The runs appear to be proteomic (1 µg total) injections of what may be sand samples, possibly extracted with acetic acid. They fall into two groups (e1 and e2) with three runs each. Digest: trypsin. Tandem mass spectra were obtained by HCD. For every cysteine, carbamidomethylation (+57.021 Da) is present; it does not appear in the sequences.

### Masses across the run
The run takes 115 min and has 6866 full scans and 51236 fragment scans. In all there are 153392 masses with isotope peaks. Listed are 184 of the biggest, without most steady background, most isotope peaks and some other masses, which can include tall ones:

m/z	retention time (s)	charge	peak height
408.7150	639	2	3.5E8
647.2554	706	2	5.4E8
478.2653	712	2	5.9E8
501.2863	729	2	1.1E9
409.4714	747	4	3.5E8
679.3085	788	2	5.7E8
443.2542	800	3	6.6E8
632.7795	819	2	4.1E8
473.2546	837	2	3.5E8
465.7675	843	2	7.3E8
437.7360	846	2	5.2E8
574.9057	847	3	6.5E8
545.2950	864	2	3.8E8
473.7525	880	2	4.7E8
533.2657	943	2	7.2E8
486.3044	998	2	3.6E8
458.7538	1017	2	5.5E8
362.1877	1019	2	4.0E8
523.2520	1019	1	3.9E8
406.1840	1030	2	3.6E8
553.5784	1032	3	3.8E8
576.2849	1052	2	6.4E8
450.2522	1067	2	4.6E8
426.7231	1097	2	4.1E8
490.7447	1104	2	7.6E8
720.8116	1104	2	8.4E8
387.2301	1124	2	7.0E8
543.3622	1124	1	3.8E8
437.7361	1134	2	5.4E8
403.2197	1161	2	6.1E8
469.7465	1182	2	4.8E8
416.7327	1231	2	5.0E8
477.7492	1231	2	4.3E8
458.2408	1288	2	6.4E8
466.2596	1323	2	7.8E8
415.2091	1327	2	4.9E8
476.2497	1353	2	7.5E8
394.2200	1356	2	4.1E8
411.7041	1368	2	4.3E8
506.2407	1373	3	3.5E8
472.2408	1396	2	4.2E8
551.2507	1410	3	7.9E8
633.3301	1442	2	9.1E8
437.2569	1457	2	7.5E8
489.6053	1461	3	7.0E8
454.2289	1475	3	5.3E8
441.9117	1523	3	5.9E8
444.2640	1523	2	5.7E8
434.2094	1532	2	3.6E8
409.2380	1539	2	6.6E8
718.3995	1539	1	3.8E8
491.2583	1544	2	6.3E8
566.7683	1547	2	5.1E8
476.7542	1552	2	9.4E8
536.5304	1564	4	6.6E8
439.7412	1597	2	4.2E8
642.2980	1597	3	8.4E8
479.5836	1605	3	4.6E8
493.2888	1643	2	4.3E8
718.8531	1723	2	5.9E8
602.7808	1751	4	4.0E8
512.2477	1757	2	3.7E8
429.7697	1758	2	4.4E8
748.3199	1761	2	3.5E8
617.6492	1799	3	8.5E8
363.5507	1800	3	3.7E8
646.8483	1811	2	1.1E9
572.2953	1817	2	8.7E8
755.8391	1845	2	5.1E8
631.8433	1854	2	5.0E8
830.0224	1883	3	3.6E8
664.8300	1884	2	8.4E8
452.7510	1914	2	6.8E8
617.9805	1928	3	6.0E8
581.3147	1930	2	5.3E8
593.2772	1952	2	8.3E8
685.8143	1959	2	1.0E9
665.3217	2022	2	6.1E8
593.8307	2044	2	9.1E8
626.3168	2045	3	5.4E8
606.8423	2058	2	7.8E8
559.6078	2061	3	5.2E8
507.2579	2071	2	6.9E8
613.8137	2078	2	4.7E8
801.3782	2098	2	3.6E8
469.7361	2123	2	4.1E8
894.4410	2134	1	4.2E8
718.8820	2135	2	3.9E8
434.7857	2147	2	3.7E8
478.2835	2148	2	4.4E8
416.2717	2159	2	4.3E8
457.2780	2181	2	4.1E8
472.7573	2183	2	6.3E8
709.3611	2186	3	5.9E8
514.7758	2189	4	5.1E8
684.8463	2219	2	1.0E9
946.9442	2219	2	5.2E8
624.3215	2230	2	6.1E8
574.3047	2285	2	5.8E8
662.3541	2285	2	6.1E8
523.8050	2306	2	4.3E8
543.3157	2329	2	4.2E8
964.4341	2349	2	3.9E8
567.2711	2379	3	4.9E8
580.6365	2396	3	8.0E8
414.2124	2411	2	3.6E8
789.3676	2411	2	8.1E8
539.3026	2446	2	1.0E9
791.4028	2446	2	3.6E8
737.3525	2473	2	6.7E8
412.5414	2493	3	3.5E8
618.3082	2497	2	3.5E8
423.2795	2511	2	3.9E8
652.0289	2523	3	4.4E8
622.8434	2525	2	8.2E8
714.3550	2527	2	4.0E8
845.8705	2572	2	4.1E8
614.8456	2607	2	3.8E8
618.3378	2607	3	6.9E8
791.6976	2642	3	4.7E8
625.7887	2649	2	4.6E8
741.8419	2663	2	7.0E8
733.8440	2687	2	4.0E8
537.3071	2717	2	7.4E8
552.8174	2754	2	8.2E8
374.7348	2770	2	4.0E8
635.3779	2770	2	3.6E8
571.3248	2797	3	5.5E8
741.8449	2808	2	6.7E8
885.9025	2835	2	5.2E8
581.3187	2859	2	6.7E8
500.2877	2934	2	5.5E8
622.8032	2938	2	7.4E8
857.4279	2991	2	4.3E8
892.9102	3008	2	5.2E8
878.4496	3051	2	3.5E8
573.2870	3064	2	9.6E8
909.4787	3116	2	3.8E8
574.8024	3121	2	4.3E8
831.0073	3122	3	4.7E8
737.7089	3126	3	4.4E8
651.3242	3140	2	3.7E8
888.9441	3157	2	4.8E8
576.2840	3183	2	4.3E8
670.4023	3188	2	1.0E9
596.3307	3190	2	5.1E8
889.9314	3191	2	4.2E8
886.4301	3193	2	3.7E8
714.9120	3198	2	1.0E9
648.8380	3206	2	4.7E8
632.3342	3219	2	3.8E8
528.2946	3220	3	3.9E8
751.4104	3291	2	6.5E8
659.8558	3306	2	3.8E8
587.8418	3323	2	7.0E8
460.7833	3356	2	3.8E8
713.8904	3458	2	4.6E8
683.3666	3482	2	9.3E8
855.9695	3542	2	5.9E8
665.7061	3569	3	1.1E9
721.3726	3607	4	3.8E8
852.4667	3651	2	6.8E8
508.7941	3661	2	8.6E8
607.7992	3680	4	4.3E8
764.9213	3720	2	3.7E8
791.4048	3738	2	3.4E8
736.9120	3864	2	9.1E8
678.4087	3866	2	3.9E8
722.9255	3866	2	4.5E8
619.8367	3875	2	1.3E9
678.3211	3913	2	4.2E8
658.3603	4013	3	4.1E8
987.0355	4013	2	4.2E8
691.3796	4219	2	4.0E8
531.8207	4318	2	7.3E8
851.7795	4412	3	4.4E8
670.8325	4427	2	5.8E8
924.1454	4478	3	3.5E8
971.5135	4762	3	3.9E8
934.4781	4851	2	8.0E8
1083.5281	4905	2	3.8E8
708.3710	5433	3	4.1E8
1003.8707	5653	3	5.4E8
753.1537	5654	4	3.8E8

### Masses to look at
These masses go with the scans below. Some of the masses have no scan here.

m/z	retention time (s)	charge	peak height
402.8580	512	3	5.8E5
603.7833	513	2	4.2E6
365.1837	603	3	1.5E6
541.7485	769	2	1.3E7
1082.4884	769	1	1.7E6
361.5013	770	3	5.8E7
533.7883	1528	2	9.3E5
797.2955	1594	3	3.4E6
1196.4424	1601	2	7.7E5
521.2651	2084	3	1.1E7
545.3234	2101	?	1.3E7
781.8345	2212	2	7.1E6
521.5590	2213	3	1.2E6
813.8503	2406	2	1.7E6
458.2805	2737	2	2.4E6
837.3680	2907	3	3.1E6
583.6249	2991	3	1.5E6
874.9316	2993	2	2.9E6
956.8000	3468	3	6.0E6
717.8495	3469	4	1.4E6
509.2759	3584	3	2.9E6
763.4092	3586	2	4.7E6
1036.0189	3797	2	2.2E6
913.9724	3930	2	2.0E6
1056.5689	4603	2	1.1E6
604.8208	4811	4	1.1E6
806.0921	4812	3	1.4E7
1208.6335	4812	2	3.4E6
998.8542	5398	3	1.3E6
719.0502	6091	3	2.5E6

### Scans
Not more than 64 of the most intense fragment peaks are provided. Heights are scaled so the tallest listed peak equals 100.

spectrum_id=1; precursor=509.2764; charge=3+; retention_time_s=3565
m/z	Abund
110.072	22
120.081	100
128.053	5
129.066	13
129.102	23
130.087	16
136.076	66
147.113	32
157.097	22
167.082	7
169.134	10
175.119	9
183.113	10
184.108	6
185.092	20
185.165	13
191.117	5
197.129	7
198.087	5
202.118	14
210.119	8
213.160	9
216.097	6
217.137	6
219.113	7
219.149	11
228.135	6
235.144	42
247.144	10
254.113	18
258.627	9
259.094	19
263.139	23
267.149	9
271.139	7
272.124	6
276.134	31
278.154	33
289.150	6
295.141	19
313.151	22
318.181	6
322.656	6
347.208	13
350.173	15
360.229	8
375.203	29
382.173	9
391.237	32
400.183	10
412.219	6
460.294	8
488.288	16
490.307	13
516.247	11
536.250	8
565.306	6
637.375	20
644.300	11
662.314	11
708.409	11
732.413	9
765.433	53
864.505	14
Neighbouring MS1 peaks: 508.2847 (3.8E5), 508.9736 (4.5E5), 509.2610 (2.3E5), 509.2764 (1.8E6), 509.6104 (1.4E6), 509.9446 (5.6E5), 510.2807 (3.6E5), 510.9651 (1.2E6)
Interpreted peaks:
120.081 → immonium F
129.066 → internal GA
129.102 → y1-H2O
130.087 → y1-NH3
136.076 → immonium Y
147.113 → y1
157.097 → internal VG
167.082 → internal SP-H2O
185.092 → internal SP
185.165 → internal VL-CO
191.117 → internal AF-CO
198.087 → internal SQ-H2O
213.160 → internal VL
216.097 → internal SQ
219.113 → internal AF
219.149 → internal FV-CO
228.135 → internal QV
235.144 → a2
247.144 → internal FV
254.113 → internal SPS-H2O
263.139 → b2
272.124 → internal SPS
276.134 → internal GAF
278.154 → y2
295.141 → internal PSQ-H2O
313.151 → internal PSQ
318.181 → internal AFV
350.173 → b3
360.229 → internal FVL
375.203 → internal VGAF
391.237 → y3
400.183 → internal SPSQ
412.219 → internal PSQV
490.307 → y4
516.247 → b5-H2O
637.375 → y5
644.300 → b6-H2O
662.314 → b6
708.409 → y6
765.433 → y7
864.505 → y8
Candidates:
1. VYSPSQVGAFVLMK (prob. 0.99)

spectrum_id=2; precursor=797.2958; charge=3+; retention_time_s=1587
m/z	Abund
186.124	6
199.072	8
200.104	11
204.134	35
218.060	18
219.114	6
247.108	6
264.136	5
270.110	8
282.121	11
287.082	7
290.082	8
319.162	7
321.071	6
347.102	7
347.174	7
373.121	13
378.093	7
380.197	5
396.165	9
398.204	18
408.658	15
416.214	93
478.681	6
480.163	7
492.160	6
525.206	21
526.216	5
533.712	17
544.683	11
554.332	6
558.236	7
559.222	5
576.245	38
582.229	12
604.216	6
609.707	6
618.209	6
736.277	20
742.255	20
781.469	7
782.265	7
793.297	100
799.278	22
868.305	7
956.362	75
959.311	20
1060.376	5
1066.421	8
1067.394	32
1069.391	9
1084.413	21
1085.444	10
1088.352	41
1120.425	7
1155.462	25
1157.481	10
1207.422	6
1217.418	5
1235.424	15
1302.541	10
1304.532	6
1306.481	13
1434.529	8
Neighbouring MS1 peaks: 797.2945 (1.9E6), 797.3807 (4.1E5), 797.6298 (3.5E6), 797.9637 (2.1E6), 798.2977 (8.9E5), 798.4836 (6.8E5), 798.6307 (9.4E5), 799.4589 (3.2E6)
Interpreted peaks:
186.124 → y2-H2O
200.104 → internal AQ
204.134 → y2
218.060 → internal GC
219.114 → internal FA
270.110 → internal PDG
282.121 → b3
290.082 → internal CE
319.162 → y3
321.071 → internal CC
347.102 → internal EGC
347.174 → internal FAQ
373.121 → internal CPD
378.093 → internal CGC
396.165 → b4
398.204 → y4-H2O
416.214 → y4
478.681 → y8(2+)
480.163 → b9(2+)
525.206 → b5
533.712 → y9-H2O(2+)
544.683 → b10(2+)
558.236 → y5-H2O
559.222 → y5-NH3
576.245 → y5
582.229 → b6
609.707 → b11-NH3(2+)
618.209 → b11(2+)
736.277 → y6
742.255 → b7
782.265 → b8-NH3
793.297 → y7
799.278 → b8
956.362 → y8
959.311 → b9
1066.421 → y9-H2O
1067.394 → y9-NH3
1084.413 → y9
1088.352 → b10
1155.462 → y10
1207.422 → a11
1217.418 → b11-H2O
1235.424 → b11
1302.541 → y11
1306.481 → b12
1434.529 → b13
Candidates:
1. GSHNEGCGCEFAQYGCCPDGK (prob. 0.99)

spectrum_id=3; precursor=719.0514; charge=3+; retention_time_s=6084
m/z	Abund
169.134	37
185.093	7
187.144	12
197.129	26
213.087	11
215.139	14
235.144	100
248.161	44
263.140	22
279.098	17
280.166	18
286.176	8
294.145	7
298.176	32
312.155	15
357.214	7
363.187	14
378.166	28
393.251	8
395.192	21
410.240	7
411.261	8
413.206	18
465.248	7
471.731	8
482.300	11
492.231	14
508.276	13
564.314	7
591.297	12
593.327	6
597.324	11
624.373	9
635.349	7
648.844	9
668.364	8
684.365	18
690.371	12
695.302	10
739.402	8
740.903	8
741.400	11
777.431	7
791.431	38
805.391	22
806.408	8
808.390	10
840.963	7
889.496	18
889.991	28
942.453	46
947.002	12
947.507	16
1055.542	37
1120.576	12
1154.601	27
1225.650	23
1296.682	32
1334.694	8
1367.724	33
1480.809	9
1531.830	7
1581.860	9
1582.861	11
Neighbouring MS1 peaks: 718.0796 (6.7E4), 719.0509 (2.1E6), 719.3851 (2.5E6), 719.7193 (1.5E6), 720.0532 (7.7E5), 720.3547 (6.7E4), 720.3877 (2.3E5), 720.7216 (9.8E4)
Interpreted peaks:
169.134 → internal PV-CO
185.093 → internal DP-CO
187.144 → internal TL-CO
197.129 → internal PV
213.087 → internal DP
215.139 → internal TL
235.144 → a2
248.161 → y2
263.140 → b2
279.098 → internal YD
280.166 → internal PVT-H2O
286.176 → internal TLA
298.176 → internal PVT
312.155 → internal DPV
357.214 → internal TLAA
363.187 → y3
378.166 → b3
411.261 → internal PVTL
413.206 → internal DPVT
465.248 → internal VLHD
471.731 → y8(2+)
482.300 → internal PVTLA
492.231 → y4
591.297 → y5
593.327 → y17(3+)
648.844 → y12(2+)
684.365 → y13(2+)
690.371 → y6
740.903 → y14(2+)
741.400 → y14(2+) M+1
791.431 → y15(2+)
805.391 → y7
840.963 → y16(2+)
889.496 → y17(2+)
889.991 → y17(2+) M+1
942.453 → y8
947.002 → y18(2+)
947.507 → y18(2+) M+1
1055.542 → y9
1154.601 → y10
1225.650 → y11
1296.682 → y12
1367.724 → y13
1480.809 → y14
1581.860 → y15
1582.861 → y15 M+1
Candidates:
1. VYDPVTLAAAVLHDVVEDTK (prob. 0.99)

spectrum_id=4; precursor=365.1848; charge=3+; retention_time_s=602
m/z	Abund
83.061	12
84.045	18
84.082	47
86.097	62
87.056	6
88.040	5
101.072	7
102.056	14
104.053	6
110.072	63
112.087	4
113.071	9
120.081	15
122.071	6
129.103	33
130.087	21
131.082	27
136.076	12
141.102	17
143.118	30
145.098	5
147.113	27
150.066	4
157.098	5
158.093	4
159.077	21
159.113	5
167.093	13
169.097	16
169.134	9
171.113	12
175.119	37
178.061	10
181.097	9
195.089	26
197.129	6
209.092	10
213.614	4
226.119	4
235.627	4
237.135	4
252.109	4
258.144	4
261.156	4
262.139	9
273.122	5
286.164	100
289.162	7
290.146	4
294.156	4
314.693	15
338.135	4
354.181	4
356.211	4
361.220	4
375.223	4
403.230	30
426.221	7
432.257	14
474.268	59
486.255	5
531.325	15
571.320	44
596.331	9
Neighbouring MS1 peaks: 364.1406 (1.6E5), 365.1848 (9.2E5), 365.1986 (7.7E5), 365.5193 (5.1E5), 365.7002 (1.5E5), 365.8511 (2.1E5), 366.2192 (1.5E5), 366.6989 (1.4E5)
Interpreted peaks: none
Candidates: no confident match

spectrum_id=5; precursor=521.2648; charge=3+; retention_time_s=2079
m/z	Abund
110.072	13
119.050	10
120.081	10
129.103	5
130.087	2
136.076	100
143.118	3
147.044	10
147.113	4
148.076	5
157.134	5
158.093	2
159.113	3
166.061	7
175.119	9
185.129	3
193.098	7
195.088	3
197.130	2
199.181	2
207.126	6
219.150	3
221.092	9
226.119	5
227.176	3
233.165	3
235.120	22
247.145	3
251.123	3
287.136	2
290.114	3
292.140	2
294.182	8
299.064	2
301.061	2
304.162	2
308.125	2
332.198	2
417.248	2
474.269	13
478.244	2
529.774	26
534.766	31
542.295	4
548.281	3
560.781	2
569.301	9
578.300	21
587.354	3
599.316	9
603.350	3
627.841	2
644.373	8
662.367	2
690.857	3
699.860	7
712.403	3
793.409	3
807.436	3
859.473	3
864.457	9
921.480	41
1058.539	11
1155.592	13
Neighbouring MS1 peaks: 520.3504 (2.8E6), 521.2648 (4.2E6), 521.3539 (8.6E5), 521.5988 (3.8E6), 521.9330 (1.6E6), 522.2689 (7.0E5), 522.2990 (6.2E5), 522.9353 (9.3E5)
Interpreted peaks:
110.072 → immonium H
136.076 → immonium Y
158.093 → y1-NH3
175.119 → y1
193.098 → a2
195.088 → internal HG
197.130 → internal VP
207.126 → internal PH-CO
221.092 → b2
235.120 → internal PH
287.136 → y2-NH3
290.114 → b3-H2O
292.140 → internal PHG
294.182 → y5(2+)
304.162 → y2
308.125 → b3
417.248 → y3
474.269 → y4
529.774 → y10(2+)
569.301 → y11-H2O(2+)
578.300 → y11(2+)
587.354 → y5
627.841 → y12(2+)
644.373 → y6
690.857 → y14-H2O(2+)
699.860 → y14(2+)
807.436 → y7
864.457 → y8
921.480 → y9
1058.539 → y10
1155.592 → y11
Candidates:
1. YGSVPHGGYGLGLER (prob. 0.99)

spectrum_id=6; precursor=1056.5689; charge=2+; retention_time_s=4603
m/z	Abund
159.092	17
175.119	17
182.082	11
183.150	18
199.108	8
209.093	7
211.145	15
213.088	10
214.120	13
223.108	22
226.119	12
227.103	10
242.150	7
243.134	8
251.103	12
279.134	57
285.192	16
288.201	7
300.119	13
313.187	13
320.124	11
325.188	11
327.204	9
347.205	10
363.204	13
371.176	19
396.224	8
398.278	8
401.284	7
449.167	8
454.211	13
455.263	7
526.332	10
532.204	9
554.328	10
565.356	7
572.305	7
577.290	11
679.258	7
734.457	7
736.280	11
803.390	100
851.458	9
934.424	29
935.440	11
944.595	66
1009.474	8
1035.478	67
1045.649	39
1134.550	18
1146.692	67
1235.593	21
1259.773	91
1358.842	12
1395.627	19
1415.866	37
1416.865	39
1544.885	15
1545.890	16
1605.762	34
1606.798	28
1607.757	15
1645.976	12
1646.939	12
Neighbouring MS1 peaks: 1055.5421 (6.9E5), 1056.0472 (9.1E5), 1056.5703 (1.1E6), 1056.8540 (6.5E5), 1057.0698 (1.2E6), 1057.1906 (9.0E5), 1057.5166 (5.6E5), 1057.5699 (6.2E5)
Interpreted peaks:
175.119 → y1
223.108 → a2
251.103 → b2
288.201 → y2
320.124 → b3-H2O
401.284 → y3
449.167 → b4-H2O
679.258 → b6-H2O
734.457 → y6
736.280 → b7-H2O
944.595 → y8
1045.649 → y9
1146.692 → y10
1259.773 → y11
1358.842 → y12
1415.866 → y13
1416.865 → y13 M+1
Candidates:
1. SYSETEGVLTTPLGLYIIR (prob. 0.99)

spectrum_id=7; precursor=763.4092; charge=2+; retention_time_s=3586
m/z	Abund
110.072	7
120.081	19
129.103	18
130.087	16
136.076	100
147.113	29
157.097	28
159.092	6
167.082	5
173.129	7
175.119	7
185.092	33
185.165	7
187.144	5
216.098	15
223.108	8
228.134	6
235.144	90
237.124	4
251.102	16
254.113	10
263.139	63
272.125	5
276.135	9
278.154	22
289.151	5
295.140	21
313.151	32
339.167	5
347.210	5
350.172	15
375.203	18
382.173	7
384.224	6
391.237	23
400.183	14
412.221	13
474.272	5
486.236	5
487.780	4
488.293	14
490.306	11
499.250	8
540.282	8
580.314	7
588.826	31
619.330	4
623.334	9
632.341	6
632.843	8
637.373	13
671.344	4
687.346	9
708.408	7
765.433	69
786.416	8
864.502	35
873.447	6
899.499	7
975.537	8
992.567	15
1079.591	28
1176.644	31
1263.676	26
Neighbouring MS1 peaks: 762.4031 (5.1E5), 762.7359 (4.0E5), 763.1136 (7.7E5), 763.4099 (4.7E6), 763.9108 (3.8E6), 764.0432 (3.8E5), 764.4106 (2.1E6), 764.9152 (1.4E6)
Same neutral mass as scan 1, in a different charge state and at about the same time. Shared peaks include that scan's y1, y2, y3, y4, y5, y6, y7 and y8.
Interpreted peaks:
120.081 → immonium F
129.103 → y1-H2O
130.087 → y1-NH3
136.076 → immonium Y
147.113 → y1
157.097 → internal VG
167.082 → internal SP-H2O
185.092 → internal SP
216.098 → internal SQ
223.108 → internal YS-CO
228.134 → internal QV
235.144 → a2
251.102 → internal YS
254.113 → internal SPS-H2O
263.139 → b2
272.125 → internal SPS
276.135 → internal GAF
278.154 → y2
295.140 → internal PSQ-H2O
313.151 → internal PSQ
350.172 → b3
375.203 → internal VGAF
391.237 → y3
400.183 → internal SPSQ
412.221 → internal PSQV
490.306 → y4
580.314 → y11-NH3(2+)
588.826 → y11(2+)
623.334 → y12-H2O(2+)
632.341 → y12(2+)
632.843 → y12(2+) M+1
637.373 → y5
708.408 → y6
765.433 → y7
864.502 → y8
975.537 → y9-NH3
992.567 → y9
1079.591 → y10
1176.644 → y11
1263.676 → y12
Candidates:
1. VYSPSQVGAFVLMK (prob. 0.99)

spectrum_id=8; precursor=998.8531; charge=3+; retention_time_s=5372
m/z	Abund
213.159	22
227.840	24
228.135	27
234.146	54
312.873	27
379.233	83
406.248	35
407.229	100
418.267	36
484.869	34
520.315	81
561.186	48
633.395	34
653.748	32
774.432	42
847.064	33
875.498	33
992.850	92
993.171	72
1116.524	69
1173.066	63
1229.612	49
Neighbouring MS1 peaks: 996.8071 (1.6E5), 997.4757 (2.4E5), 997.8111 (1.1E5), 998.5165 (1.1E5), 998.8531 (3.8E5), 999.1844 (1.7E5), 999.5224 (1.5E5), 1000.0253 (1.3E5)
Interpreted peaks: none
Candidates: none found

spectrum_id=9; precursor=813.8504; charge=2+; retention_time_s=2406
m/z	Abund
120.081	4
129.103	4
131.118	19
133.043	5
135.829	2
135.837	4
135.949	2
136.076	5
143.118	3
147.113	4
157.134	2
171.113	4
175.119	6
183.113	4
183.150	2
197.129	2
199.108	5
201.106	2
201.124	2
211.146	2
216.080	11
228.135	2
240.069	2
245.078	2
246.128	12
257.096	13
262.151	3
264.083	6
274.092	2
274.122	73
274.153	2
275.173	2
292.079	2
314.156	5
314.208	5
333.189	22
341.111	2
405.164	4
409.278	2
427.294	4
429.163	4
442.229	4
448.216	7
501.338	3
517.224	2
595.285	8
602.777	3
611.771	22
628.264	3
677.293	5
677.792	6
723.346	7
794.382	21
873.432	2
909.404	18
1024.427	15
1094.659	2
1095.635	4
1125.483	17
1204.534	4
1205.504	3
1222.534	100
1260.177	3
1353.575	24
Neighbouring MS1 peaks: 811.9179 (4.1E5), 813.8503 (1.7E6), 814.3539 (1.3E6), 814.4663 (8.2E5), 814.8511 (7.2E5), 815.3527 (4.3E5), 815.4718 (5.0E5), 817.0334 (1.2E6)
Interpreted peaks:
120.081 → immonium F
133.043 → immonium C(cam)
171.113 → internal PT-CO
175.119 → y1
199.108 → internal PT
246.128 → a2
262.151 → y2
264.083 → internal CM-CO
274.122 → b2
292.079 → internal CM
333.189 → y3
405.164 → b3
429.163 → internal PTDD
448.216 → y4
595.285 → y5
611.771 → y11(2+)
677.293 → y12(2+)
677.792 → y12(2+) M+1
723.346 → y6
794.382 → y7
909.404 → y8
1024.427 → y9
1125.483 → y10
1204.534 → y11-H2O
1205.504 → y11-NH3
1222.534 → y11
1353.575 → y12
Candidates:
1. ICMPTDDAQFDASR (prob. 0.99)

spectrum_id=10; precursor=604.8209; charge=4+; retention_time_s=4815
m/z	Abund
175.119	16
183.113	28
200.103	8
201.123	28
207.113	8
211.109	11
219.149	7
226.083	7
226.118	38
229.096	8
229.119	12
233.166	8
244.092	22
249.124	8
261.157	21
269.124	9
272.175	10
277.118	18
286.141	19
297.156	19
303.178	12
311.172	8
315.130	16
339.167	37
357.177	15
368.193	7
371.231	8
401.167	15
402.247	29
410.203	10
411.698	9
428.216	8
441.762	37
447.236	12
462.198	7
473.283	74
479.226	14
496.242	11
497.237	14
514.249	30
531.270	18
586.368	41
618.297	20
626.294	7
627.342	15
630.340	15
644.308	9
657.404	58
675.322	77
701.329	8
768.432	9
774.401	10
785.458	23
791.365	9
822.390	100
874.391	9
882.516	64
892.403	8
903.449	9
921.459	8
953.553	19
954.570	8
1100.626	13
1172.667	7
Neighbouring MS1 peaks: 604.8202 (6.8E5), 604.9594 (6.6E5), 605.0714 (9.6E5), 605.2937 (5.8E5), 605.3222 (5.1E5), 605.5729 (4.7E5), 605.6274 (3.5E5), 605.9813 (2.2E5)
Interpreted peaks:
175.119 → y1
286.141 → b3
297.156 → internal APQ
303.178 → y2
315.130 → internal NEA
368.193 → internal APQA
401.167 → internal GDID
402.247 → y3
441.762 → y8(2+)
462.198 → internal NEAF
473.283 → y4
496.242 → b5-H2O
514.249 → b5
586.368 → y5
627.342 → b6
657.404 → y6
768.432 → y7-NH3
774.401 → b7
785.458 → y7
882.516 → y8
903.449 → b8
953.553 → y9
1100.626 → y10
Candidates:
1. IGDIDIFEVNEAFAPQALAVQR (prob. 0.99)
Further peaks fit a co-eluting peptide: EVQASFETVFGGNWNK (3+, m/z 604.96): b2 229.119, y2 261.157, b3 357.177, b4 428.216, y3 447.236, y5 618.297, y6 675.322, y7 822.390, b8 892.403, y8 921.459

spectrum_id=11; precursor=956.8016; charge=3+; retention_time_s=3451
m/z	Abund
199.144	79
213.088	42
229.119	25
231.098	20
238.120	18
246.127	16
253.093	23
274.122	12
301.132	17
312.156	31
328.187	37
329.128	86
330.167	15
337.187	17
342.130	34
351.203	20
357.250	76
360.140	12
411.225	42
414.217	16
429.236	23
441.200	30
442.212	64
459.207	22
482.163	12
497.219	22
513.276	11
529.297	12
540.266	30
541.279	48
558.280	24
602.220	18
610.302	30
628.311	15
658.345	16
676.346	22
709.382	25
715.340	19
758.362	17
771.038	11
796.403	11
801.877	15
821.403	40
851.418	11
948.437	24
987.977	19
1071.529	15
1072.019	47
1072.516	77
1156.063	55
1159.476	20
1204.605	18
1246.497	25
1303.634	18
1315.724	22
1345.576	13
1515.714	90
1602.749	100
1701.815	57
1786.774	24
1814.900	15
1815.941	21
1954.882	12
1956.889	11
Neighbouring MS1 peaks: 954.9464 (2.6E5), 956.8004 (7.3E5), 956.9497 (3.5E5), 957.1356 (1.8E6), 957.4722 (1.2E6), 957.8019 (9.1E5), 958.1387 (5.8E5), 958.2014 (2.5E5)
Interpreted peaks:
199.144 → b2
213.088 → internal PD
229.119 → internal VE
231.098 → internal ET
246.127 → internal CI-CO
274.122 → internal CI
301.132 → internal HY
312.156 → internal VET-H2O
328.187 → b3
329.128 → internal PAC
330.167 → internal VET
337.187 → internal PAPA
342.130 → internal ETE-H2O
357.250 → y3
360.140 → internal ETE
411.225 → b4-H2O
414.217 → internal IHY
429.236 → b4
442.212 → internal PACI
459.207 → internal VETE
497.219 → internal PAPAC
529.297 → y5
540.266 → b5-H2O
541.279 → internal PACIV
558.280 → b5
610.302 → internal PAPACI
628.311 → internal PACIVS
658.345 → y6
758.362 → y13(2+)
801.877 → y14(2+)
821.403 → y7
851.418 → y15(2+)
987.977 → y17(2+)
1072.019 → y19(2+)
1072.516 → y19(2+) M+1
1156.063 → y21(2+)
1303.634 → y11
1515.714 → y13
1602.749 → y14
1701.815 → y15
1814.900 → y16
Candidates:
1. VVETEPAPACIVSPDTMIHYEGDPIK (prob. 0.99)

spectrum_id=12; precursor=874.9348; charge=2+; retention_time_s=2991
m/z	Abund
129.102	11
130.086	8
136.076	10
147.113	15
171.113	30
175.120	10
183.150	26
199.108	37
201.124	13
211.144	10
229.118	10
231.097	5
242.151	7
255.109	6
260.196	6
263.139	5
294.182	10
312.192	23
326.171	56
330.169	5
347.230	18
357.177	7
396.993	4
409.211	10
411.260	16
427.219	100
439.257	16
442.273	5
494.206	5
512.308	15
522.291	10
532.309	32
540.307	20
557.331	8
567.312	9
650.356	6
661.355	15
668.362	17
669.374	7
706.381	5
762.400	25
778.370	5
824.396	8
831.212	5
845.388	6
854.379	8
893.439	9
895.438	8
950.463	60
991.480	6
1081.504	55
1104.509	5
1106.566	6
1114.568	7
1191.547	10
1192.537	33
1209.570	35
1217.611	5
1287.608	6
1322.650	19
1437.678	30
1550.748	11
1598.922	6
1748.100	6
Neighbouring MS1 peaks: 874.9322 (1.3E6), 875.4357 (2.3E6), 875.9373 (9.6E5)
Interpreted peaks:
129.102 → y1-H2O
130.086 → y1-NH3
147.113 → y1
171.113 → a2
183.150 → internal PI-CO
199.108 → b2
201.124 → internal SL
211.144 → internal PI
229.118 → internal ID
231.097 → internal TE
242.151 → internal IQ
260.196 → y2
294.182 → b3-H2O
312.192 → b3
326.171 → internal PID
347.230 → y3
357.177 → internal DIQ
409.211 → b4-H2O
427.219 → b4
439.257 → internal PIDI
512.308 → a5
522.291 → b5-H2O
532.309 → y5
540.307 → b5
567.312 → internal PIDIQ
650.356 → b6-H2O
661.355 → y6
668.362 → b6
762.400 → y7
893.439 → y8
950.463 → y9
1081.504 → y10
1191.547 → y11-H2O
1192.537 → y11-NH3
1209.570 → y11
1322.650 → y12
1437.678 → y13
1550.748 → y14
Candidates:
1. TPIDIQMGMTEGQSLK (prob. 0.99)

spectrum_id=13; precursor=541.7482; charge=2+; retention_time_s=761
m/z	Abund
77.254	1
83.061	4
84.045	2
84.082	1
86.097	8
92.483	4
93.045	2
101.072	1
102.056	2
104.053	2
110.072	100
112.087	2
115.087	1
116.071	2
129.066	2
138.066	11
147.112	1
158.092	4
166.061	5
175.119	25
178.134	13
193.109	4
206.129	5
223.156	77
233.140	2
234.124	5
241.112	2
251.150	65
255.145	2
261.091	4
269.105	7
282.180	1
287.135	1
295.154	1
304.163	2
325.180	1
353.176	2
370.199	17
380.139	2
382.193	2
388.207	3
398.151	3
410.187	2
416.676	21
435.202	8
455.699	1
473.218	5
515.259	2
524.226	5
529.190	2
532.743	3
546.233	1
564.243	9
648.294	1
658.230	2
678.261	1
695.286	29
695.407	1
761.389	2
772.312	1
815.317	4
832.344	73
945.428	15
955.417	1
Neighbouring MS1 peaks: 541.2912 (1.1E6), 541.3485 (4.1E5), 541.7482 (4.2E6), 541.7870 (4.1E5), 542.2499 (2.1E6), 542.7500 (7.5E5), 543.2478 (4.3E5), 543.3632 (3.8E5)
Interpreted peaks:
84.045 → immonium E-H2O
86.097 → immonium L/I
102.056 → immonium E
104.053 → immonium M
110.072 → immonium H
112.087 → immonium R-NH3
158.092 → y1-NH3
175.119 → y1
223.156 → a2
233.140 → b2-H2O
241.112 → internal HM-CO
251.150 → b2
261.091 → internal ME
269.105 → internal HM
287.135 → y2-NH3
304.163 → y2
370.199 → b3-H2O
380.139 → internal HME-H2O
382.193 → internal LHM
388.207 → b3
398.151 → internal HME
416.676 → y6(2+)
435.202 → y3
473.218 → y7(2+)
529.190 → internal HMEM
532.743 → prec-H2O(2+)
546.233 → y4-H2O
564.243 → y4
648.294 → b5
678.261 → y5-NH3
695.286 → y5
815.317 → y6-NH3
832.344 → y6
945.428 → y7
Candidates:
1. HLHMEMER (prob. 0.99)

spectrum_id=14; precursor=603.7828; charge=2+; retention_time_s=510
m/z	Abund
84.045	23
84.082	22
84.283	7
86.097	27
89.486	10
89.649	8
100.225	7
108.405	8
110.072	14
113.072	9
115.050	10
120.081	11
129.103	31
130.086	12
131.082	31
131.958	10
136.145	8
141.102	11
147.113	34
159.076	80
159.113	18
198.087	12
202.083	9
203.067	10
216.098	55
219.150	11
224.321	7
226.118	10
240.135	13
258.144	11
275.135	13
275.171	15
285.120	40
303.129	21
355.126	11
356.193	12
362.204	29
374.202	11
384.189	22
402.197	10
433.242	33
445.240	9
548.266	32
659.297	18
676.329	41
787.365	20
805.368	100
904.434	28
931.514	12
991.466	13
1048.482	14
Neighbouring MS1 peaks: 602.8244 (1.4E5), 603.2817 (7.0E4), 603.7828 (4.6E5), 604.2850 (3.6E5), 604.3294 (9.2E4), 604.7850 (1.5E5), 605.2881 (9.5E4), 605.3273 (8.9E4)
Interpreted peaks:
84.045 → immonium E-H2O
84.082 → immonium K-NH3
115.050 → internal GG
129.103 → y1-H2O
130.086 → y1-NH3
131.082 → a2
147.113 → y1
159.076 → b2
198.087 → b3-H2O
202.083 → internal GGS
216.098 → b3
258.144 → y2-NH3
275.135 → a4
275.171 → y2
285.120 → b4-H2O
303.129 → b4
362.204 → y3
374.202 → a5
384.189 → b5-H2O
402.197 → b5
433.242 → y4
548.266 → y5
659.297 → b7
676.329 → y6
787.365 → y7-H2O
805.368 → y7
904.434 → y8
991.466 → y9
1048.482 → y10
Candidates:
1. TGGSVEQDASQK (prob. 0.99)

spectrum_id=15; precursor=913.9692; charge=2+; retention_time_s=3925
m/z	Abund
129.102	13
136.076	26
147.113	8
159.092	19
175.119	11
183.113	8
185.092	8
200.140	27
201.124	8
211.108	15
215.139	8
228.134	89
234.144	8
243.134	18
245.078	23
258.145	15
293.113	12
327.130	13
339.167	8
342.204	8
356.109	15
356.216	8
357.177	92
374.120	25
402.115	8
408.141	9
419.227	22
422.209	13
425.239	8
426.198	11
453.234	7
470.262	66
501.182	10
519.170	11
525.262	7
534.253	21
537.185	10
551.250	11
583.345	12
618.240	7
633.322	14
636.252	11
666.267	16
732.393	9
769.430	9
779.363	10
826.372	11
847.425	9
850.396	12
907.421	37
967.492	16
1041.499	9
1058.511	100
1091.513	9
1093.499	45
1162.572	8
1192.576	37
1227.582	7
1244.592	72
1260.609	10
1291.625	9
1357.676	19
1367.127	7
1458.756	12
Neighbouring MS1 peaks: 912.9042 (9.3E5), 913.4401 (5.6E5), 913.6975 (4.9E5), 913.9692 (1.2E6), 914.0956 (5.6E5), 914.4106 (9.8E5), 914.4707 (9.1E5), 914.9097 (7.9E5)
Interpreted peaks:
129.102 → y1-H2O
147.113 → y1
159.092 → immonium W
200.140 → a2
211.108 → b2-NH3
215.139 → internal LE-CO
228.134 → b2
243.134 → internal LE
258.145 → y2-NH3
327.130 → internal PND
339.167 → b3-H2O
356.216 → internal LEL
357.177 → b3
419.227 → y4
426.198 → internal PNDV
453.234 → b4-NH3
470.262 → b4
534.253 → y5
583.345 → b5
633.322 → y6
732.393 → y7
769.430 → b6
847.425 → y8
1058.511 → y10
1244.592 → y11
1357.676 → y12
Candidates:
1. NLELIWPNDVVDGSQK (prob. 0.99)
Further peaks fit a co-eluting peptide: EDEYVVWGAIDEGMSK (2+, m/z 914.41): y2 234.144, b2 245.078, b3 374.120, y4 422.209, b4 537.185, y5 551.250, b5 636.252, y7 779.363, y8 850.396, y9 907.421, y10 1093.499, y11 1192.576

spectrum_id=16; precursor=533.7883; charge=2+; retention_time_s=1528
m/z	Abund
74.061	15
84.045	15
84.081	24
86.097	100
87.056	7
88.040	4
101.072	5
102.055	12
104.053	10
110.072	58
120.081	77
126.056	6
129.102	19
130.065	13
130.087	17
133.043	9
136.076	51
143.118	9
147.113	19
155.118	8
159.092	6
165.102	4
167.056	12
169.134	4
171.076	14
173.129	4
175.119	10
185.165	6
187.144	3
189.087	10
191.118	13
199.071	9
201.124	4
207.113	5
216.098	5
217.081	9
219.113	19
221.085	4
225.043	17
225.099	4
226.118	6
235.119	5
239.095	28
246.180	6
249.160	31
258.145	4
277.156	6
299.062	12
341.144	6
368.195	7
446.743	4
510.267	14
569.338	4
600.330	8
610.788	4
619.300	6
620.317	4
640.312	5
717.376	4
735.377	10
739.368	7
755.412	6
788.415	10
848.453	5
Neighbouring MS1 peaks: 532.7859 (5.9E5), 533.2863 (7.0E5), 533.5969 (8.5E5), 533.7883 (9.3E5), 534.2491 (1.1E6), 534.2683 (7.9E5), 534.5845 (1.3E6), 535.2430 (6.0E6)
Interpreted peaks:
84.045 → immonium E-H2O
84.081 → immonium K-NH3
86.097 → immonium L/I
101.072 → immonium Q
102.055 → immonium E
110.072 → immonium H
120.081 → immonium F
129.102 → y1-H2O
130.087 → y1-NH3
147.113 → y1
191.118 → a2
219.113 → b2
226.118 → internal PQ
235.119 → internal PH
258.145 → y2-H2O
368.195 → y6(2+)
510.267 → y4
620.317 → y5-H2O
735.377 → y6
Candidates:
1. FALPQPHEK (prob. 0.95)

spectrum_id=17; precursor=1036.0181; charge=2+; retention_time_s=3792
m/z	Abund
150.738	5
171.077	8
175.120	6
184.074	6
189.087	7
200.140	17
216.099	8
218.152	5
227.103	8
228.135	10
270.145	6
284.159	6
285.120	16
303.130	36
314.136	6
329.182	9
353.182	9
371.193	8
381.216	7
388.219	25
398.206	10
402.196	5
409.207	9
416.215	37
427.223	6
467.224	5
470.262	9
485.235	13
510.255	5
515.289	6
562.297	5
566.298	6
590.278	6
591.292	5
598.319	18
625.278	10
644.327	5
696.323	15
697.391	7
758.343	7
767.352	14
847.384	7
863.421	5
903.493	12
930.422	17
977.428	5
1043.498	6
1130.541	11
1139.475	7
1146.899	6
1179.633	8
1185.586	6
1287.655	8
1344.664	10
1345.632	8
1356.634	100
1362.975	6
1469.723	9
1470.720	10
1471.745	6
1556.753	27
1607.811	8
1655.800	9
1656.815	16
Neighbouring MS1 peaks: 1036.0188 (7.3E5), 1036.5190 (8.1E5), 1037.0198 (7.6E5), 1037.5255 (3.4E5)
Interpreted peaks:
171.077 → b2-H2O
189.087 → b2
200.140 → y2-H2O
216.099 → internal TN
218.152 → y2
227.103 → internal PE
228.135 → internal NI
285.120 → b3-H2O
303.130 → b3
314.136 → internal PES
329.182 → internal TNI
381.216 → y3
388.219 → a4
398.206 → b4-H2O
416.215 → b4
427.223 → internal SLPE
510.255 → y4
515.289 → b5
625.278 → y5
696.323 → y6
697.391 → b7-H2O
767.352 → y7
930.422 → y8
1043.498 → y9
1130.541 → y10
1287.655 → b12-NH3
1356.634 → y12
1469.723 → y13
1470.720 → y13 M+1
1556.753 → y14
1655.800 → y15
1656.815 → y15 M+1
Candidates:
1. STNIVSLPESIYAADEYAK (prob. 0.99)

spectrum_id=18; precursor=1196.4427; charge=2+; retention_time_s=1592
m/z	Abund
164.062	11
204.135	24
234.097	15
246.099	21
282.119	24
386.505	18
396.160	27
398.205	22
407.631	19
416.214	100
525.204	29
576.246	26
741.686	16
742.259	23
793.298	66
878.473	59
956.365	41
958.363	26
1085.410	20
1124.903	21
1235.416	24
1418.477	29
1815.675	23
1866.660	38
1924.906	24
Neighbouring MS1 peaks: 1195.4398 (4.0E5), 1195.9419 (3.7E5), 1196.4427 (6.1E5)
Interpreted peaks:
204.135 → y2
282.119 → b3
396.160 → b4
398.205 → y4-H2O
416.214 → y4
525.204 → b5
576.246 → y5
742.259 → b7
793.298 → y7
956.365 → y8
1235.416 → b11
Candidates:
1. GSHNEGCGCEFAQYGCCPDGK as its M+2 isotope (prob. 0.75)
2. GSHNEGCGCEFAQ(+0.98)YGCCPDGK as its M+1 isotope (prob. 0.25)

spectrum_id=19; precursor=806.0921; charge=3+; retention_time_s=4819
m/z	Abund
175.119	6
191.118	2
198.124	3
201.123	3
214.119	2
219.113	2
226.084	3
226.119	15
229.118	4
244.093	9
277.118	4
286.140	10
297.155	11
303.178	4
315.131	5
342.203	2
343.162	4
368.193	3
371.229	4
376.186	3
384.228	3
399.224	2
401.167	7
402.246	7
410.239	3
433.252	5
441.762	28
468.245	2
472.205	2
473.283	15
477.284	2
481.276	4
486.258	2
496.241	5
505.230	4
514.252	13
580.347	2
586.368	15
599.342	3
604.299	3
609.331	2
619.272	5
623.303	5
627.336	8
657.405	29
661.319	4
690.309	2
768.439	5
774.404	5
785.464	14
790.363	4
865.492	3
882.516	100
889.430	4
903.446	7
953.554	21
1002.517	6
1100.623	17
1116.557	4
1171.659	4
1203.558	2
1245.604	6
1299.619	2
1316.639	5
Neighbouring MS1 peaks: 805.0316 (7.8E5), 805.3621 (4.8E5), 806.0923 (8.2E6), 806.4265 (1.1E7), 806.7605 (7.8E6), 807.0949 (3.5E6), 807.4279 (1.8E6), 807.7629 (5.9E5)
Same neutral mass as scan 10, in a different charge state and at about the same time. The peaks in common include scan 10's y4, y5, y6, y7, y8, y8(2+), y9 and y10.
Interpreted peaks:
175.119 → y1
191.118 → internal AF-CO
198.124 → internal PQ-CO
201.123 → internal DI-CO
214.119 → internal VN
219.113 → internal AF
226.084 → internal NE-H2O
226.119 → internal PQ
229.118 → internal DI
244.093 → internal NE
277.118 → internal FE
286.140 → b3
297.155 → internal APQ
303.178 → y2
315.131 → internal NEA
342.203 → internal IDI
343.162 → internal EVN
368.193 → internal APQA
371.229 → a4
376.186 → internal DIF
399.224 → b4
401.167 → internal GDID
402.246 → y3
410.239 → internal PQAL
433.252 → y8-NH3(2+)
441.762 → y8(2+)
472.205 → internal EVNE
473.283 → y4
477.284 → y9(2+)
481.276 → internal PQALA
486.258 → a5
496.241 → b5-H2O
505.230 → internal DIFE
514.252 → b5
580.347 → internal PQALAV
586.368 → y5
599.342 → a6
609.331 → b6-H2O
627.336 → b6
657.405 → y6
768.439 → y7-NH3
774.404 → b7
785.464 → y7
865.492 → y8-NH3
882.516 → y8
903.446 → b8
953.554 → y9
1002.517 → b9
1100.623 → y10
1116.557 → b10
1171.659 → y11
1245.604 → b11
1299.619 → b12-NH3
1316.639 → b12
Candidates:
1. IGDIDIFEVNEAFAPQALAVQR (prob. 0.99)

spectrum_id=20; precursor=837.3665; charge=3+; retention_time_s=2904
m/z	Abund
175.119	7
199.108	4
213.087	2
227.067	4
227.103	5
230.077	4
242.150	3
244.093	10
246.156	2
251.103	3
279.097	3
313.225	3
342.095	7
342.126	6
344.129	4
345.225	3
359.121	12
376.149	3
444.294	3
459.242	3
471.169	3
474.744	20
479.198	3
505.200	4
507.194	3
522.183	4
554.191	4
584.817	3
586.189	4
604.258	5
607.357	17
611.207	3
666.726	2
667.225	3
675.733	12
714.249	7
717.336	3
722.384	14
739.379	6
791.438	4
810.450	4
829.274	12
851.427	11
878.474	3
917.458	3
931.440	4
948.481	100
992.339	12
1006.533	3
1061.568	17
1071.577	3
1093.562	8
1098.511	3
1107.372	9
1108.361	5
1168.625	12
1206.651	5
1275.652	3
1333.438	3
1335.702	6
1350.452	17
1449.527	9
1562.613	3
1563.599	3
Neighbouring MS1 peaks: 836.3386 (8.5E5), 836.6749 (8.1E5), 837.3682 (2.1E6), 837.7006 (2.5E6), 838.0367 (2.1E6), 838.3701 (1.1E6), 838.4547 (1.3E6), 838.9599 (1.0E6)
Interpreted peaks:
175.119 → y1
199.108 → internal PE-CO
227.103 → internal PE
244.093 → internal DQ
246.156 → y2
251.103 → internal DY-CO
279.097 → internal DY
345.225 → y3
359.121 → internal DDQ
444.294 → y4
471.169 → b4
474.744 → y8(2+)
522.183 → internal DQDY
554.191 → b9(2+)
586.189 → b5
607.357 → y5
666.726 → b11-H2O(2+)
667.225 → b11-NH3(2+)
675.733 → b11(2+)
714.249 → b6
722.384 → y6
829.274 → b7
851.427 → y7
948.481 → y8
992.339 → b8
1061.568 → y9
1107.372 → b9
1275.652 → y11
1333.438 → b11-NH3
1350.452 → b11
1449.527 → b12
1562.613 → b13
Candidates:
1. MSHDDQDYDQDVIPEDYVVAR (prob. 0.99)

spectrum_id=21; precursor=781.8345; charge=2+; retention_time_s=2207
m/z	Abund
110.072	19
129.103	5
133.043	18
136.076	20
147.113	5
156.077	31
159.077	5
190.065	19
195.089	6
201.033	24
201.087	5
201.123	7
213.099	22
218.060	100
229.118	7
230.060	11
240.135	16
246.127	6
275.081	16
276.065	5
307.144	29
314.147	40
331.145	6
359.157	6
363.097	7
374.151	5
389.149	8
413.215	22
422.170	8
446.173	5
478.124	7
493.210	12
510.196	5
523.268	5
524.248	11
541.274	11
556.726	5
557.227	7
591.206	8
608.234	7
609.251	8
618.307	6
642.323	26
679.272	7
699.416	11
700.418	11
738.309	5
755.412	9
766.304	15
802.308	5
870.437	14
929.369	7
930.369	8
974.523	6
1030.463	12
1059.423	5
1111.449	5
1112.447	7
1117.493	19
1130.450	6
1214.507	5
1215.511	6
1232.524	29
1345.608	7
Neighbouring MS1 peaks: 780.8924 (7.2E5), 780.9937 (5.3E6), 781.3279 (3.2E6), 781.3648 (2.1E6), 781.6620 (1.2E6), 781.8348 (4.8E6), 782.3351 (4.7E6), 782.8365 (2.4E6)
Interpreted peaks:
110.072 → immonium H
133.043 → immonium C(cam)
156.077 → y1
159.077 → internal TG
190.065 → a2
195.089 → y2-H2O
201.123 → internal VT
213.099 → y2
218.060 → b2
229.118 → internal ID
276.065 → internal CD
314.147 → y3
331.145 → b3
363.097 → internal DSC
389.149 → internal CID
413.215 → y4
446.173 → b4
478.124 → internal DSCD
523.268 → y5-H2O
524.248 → y5-NH3
541.274 → y5
642.323 → y6
755.412 → y7
870.437 → y8
1030.463 → y9
1117.493 → y10
1214.507 → y11-H2O
1215.511 → y11-H2O M+1
1232.524 → y11
1345.608 → y12
Candidates:
1. GCIDSCDLTQVTGH (prob. 0.99)

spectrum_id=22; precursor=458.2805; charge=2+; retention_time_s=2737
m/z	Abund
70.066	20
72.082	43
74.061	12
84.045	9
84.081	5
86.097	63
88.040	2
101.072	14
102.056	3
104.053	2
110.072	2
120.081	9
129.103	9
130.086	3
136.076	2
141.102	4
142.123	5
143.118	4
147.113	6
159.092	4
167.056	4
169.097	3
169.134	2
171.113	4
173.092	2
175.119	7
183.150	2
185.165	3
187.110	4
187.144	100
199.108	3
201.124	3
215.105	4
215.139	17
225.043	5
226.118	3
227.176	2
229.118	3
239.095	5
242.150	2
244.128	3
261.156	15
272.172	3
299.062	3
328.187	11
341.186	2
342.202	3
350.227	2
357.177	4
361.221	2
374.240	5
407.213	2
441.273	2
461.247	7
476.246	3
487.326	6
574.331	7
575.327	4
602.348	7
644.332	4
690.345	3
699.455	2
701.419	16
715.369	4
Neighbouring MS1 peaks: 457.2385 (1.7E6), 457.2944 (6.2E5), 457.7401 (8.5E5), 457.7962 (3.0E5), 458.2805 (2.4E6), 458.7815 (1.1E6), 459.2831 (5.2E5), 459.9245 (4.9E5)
Interpreted peaks:
72.082 → immonium V
74.061 → a1
84.081 → immonium K-NH3
86.097 → immonium L/I
88.040 → immonium D
129.103 → y1-H2O
130.086 → y1-NH3
147.113 → y1
187.144 → a2
201.124 → internal DL-CO
215.139 → b2
227.176 → internal LL
229.118 → internal DL
244.128 → y2-NH3
261.156 → y2
328.187 → internal IVD
342.202 → internal DLL
374.240 → y3
441.273 → internal IVDL
487.326 → y4
602.348 → y5
701.419 → y6
Candidates:
1. TIVDLLNK (prob. 0.99)

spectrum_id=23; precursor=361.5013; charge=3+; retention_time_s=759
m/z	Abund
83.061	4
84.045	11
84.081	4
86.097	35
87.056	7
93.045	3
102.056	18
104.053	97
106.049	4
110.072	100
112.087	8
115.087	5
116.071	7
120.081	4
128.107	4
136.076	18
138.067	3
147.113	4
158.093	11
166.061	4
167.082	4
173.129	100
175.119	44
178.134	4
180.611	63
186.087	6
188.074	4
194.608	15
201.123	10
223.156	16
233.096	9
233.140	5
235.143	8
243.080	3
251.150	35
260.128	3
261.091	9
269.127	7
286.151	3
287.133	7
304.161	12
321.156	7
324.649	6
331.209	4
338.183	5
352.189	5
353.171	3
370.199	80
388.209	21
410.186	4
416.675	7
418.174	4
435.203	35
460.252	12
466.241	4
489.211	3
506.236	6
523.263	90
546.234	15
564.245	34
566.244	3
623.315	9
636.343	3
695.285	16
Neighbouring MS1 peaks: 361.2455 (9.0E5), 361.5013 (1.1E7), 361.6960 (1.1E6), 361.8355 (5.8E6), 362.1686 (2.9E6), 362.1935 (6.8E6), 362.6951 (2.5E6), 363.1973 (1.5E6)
Same neutral mass as scan 13, in a different charge state and at about the same time. Shared peaks include scan 13's b2, b3, y1, y2, y3, y4, y5 and y6(2+).
Interpreted peaks:
84.045 → immonium E-H2O
86.097 → immonium L/I
102.056 → immonium E
104.053 → immonium M
110.072 → immonium H
112.087 → immonium R-NH3
158.093 → y1-NH3
175.119 → y1
194.608 → b3(2+)
223.156 → a2
233.096 → internal ME-CO
233.140 → b2-H2O
243.080 → internal ME-H2O
251.150 → b2
260.128 → b4(2+)
261.091 → internal ME
286.151 → y2-H2O
287.133 → y2-NH3
304.161 → y2
324.649 → b5(2+)
370.199 → b3-H2O
388.209 → b3
416.675 → y6(2+)
418.174 → y3-NH3
435.203 → y3
546.234 → y4-H2O
564.245 → y4
695.285 → y5
Candidates:
1. HLHMEMER (prob. 0.99)

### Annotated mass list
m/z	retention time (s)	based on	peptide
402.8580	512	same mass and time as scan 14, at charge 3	TGGSVEQDASQK
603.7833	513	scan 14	TGGSVEQDASQK
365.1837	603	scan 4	unknown
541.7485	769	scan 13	HLHMEMER
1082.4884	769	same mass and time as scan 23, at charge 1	HLHMEMER
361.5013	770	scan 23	HLHMEMER
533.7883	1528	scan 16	FALPQPHEK
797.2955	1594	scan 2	GSHNEGCGCEFAQYGCCPDGK
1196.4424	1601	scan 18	GSHNEGCGCEFAQYGCCPDGK as its M+2 isotope (uncertain)
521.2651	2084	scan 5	YGSVPHGGYGLGLER
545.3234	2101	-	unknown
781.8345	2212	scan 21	GCIDSCDLTQVTGH
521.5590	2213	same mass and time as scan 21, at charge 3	GCIDSCDLTQVTGH
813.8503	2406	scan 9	ICMPTDDAQFDASR
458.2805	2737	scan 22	TIVDLLNK
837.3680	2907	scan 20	MSHDDQDYDQDVIPEDYVVAR
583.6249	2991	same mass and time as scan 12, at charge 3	TPIDIQMGMTEGQSLK
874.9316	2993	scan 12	TPIDIQMGMTEGQSLK
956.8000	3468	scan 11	VVETEPAPACIVSPDTMIHYEGDPIK
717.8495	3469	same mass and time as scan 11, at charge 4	VVETEPAPACIVSPDTMIHYEGDPIK
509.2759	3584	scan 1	VYSPSQVGAFVLMK
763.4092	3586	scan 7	VYSPSQVGAFVLMK
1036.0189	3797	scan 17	STNIVSLPESIYAADEYAK
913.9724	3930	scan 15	NLELIWPNDVVDGSQK
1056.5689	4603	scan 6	SYSETEGVLTTPLGLYIIR
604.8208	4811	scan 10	IGDIDIFEVNEAFAPQALAVQR
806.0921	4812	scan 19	IGDIDIFEVNEAFAPQALAVQR
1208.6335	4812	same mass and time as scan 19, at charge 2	IGDIDIFEVNEAFAPQALAVQR
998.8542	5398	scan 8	unknown
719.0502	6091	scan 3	VYDPVTLAAAVLHDVVEDTK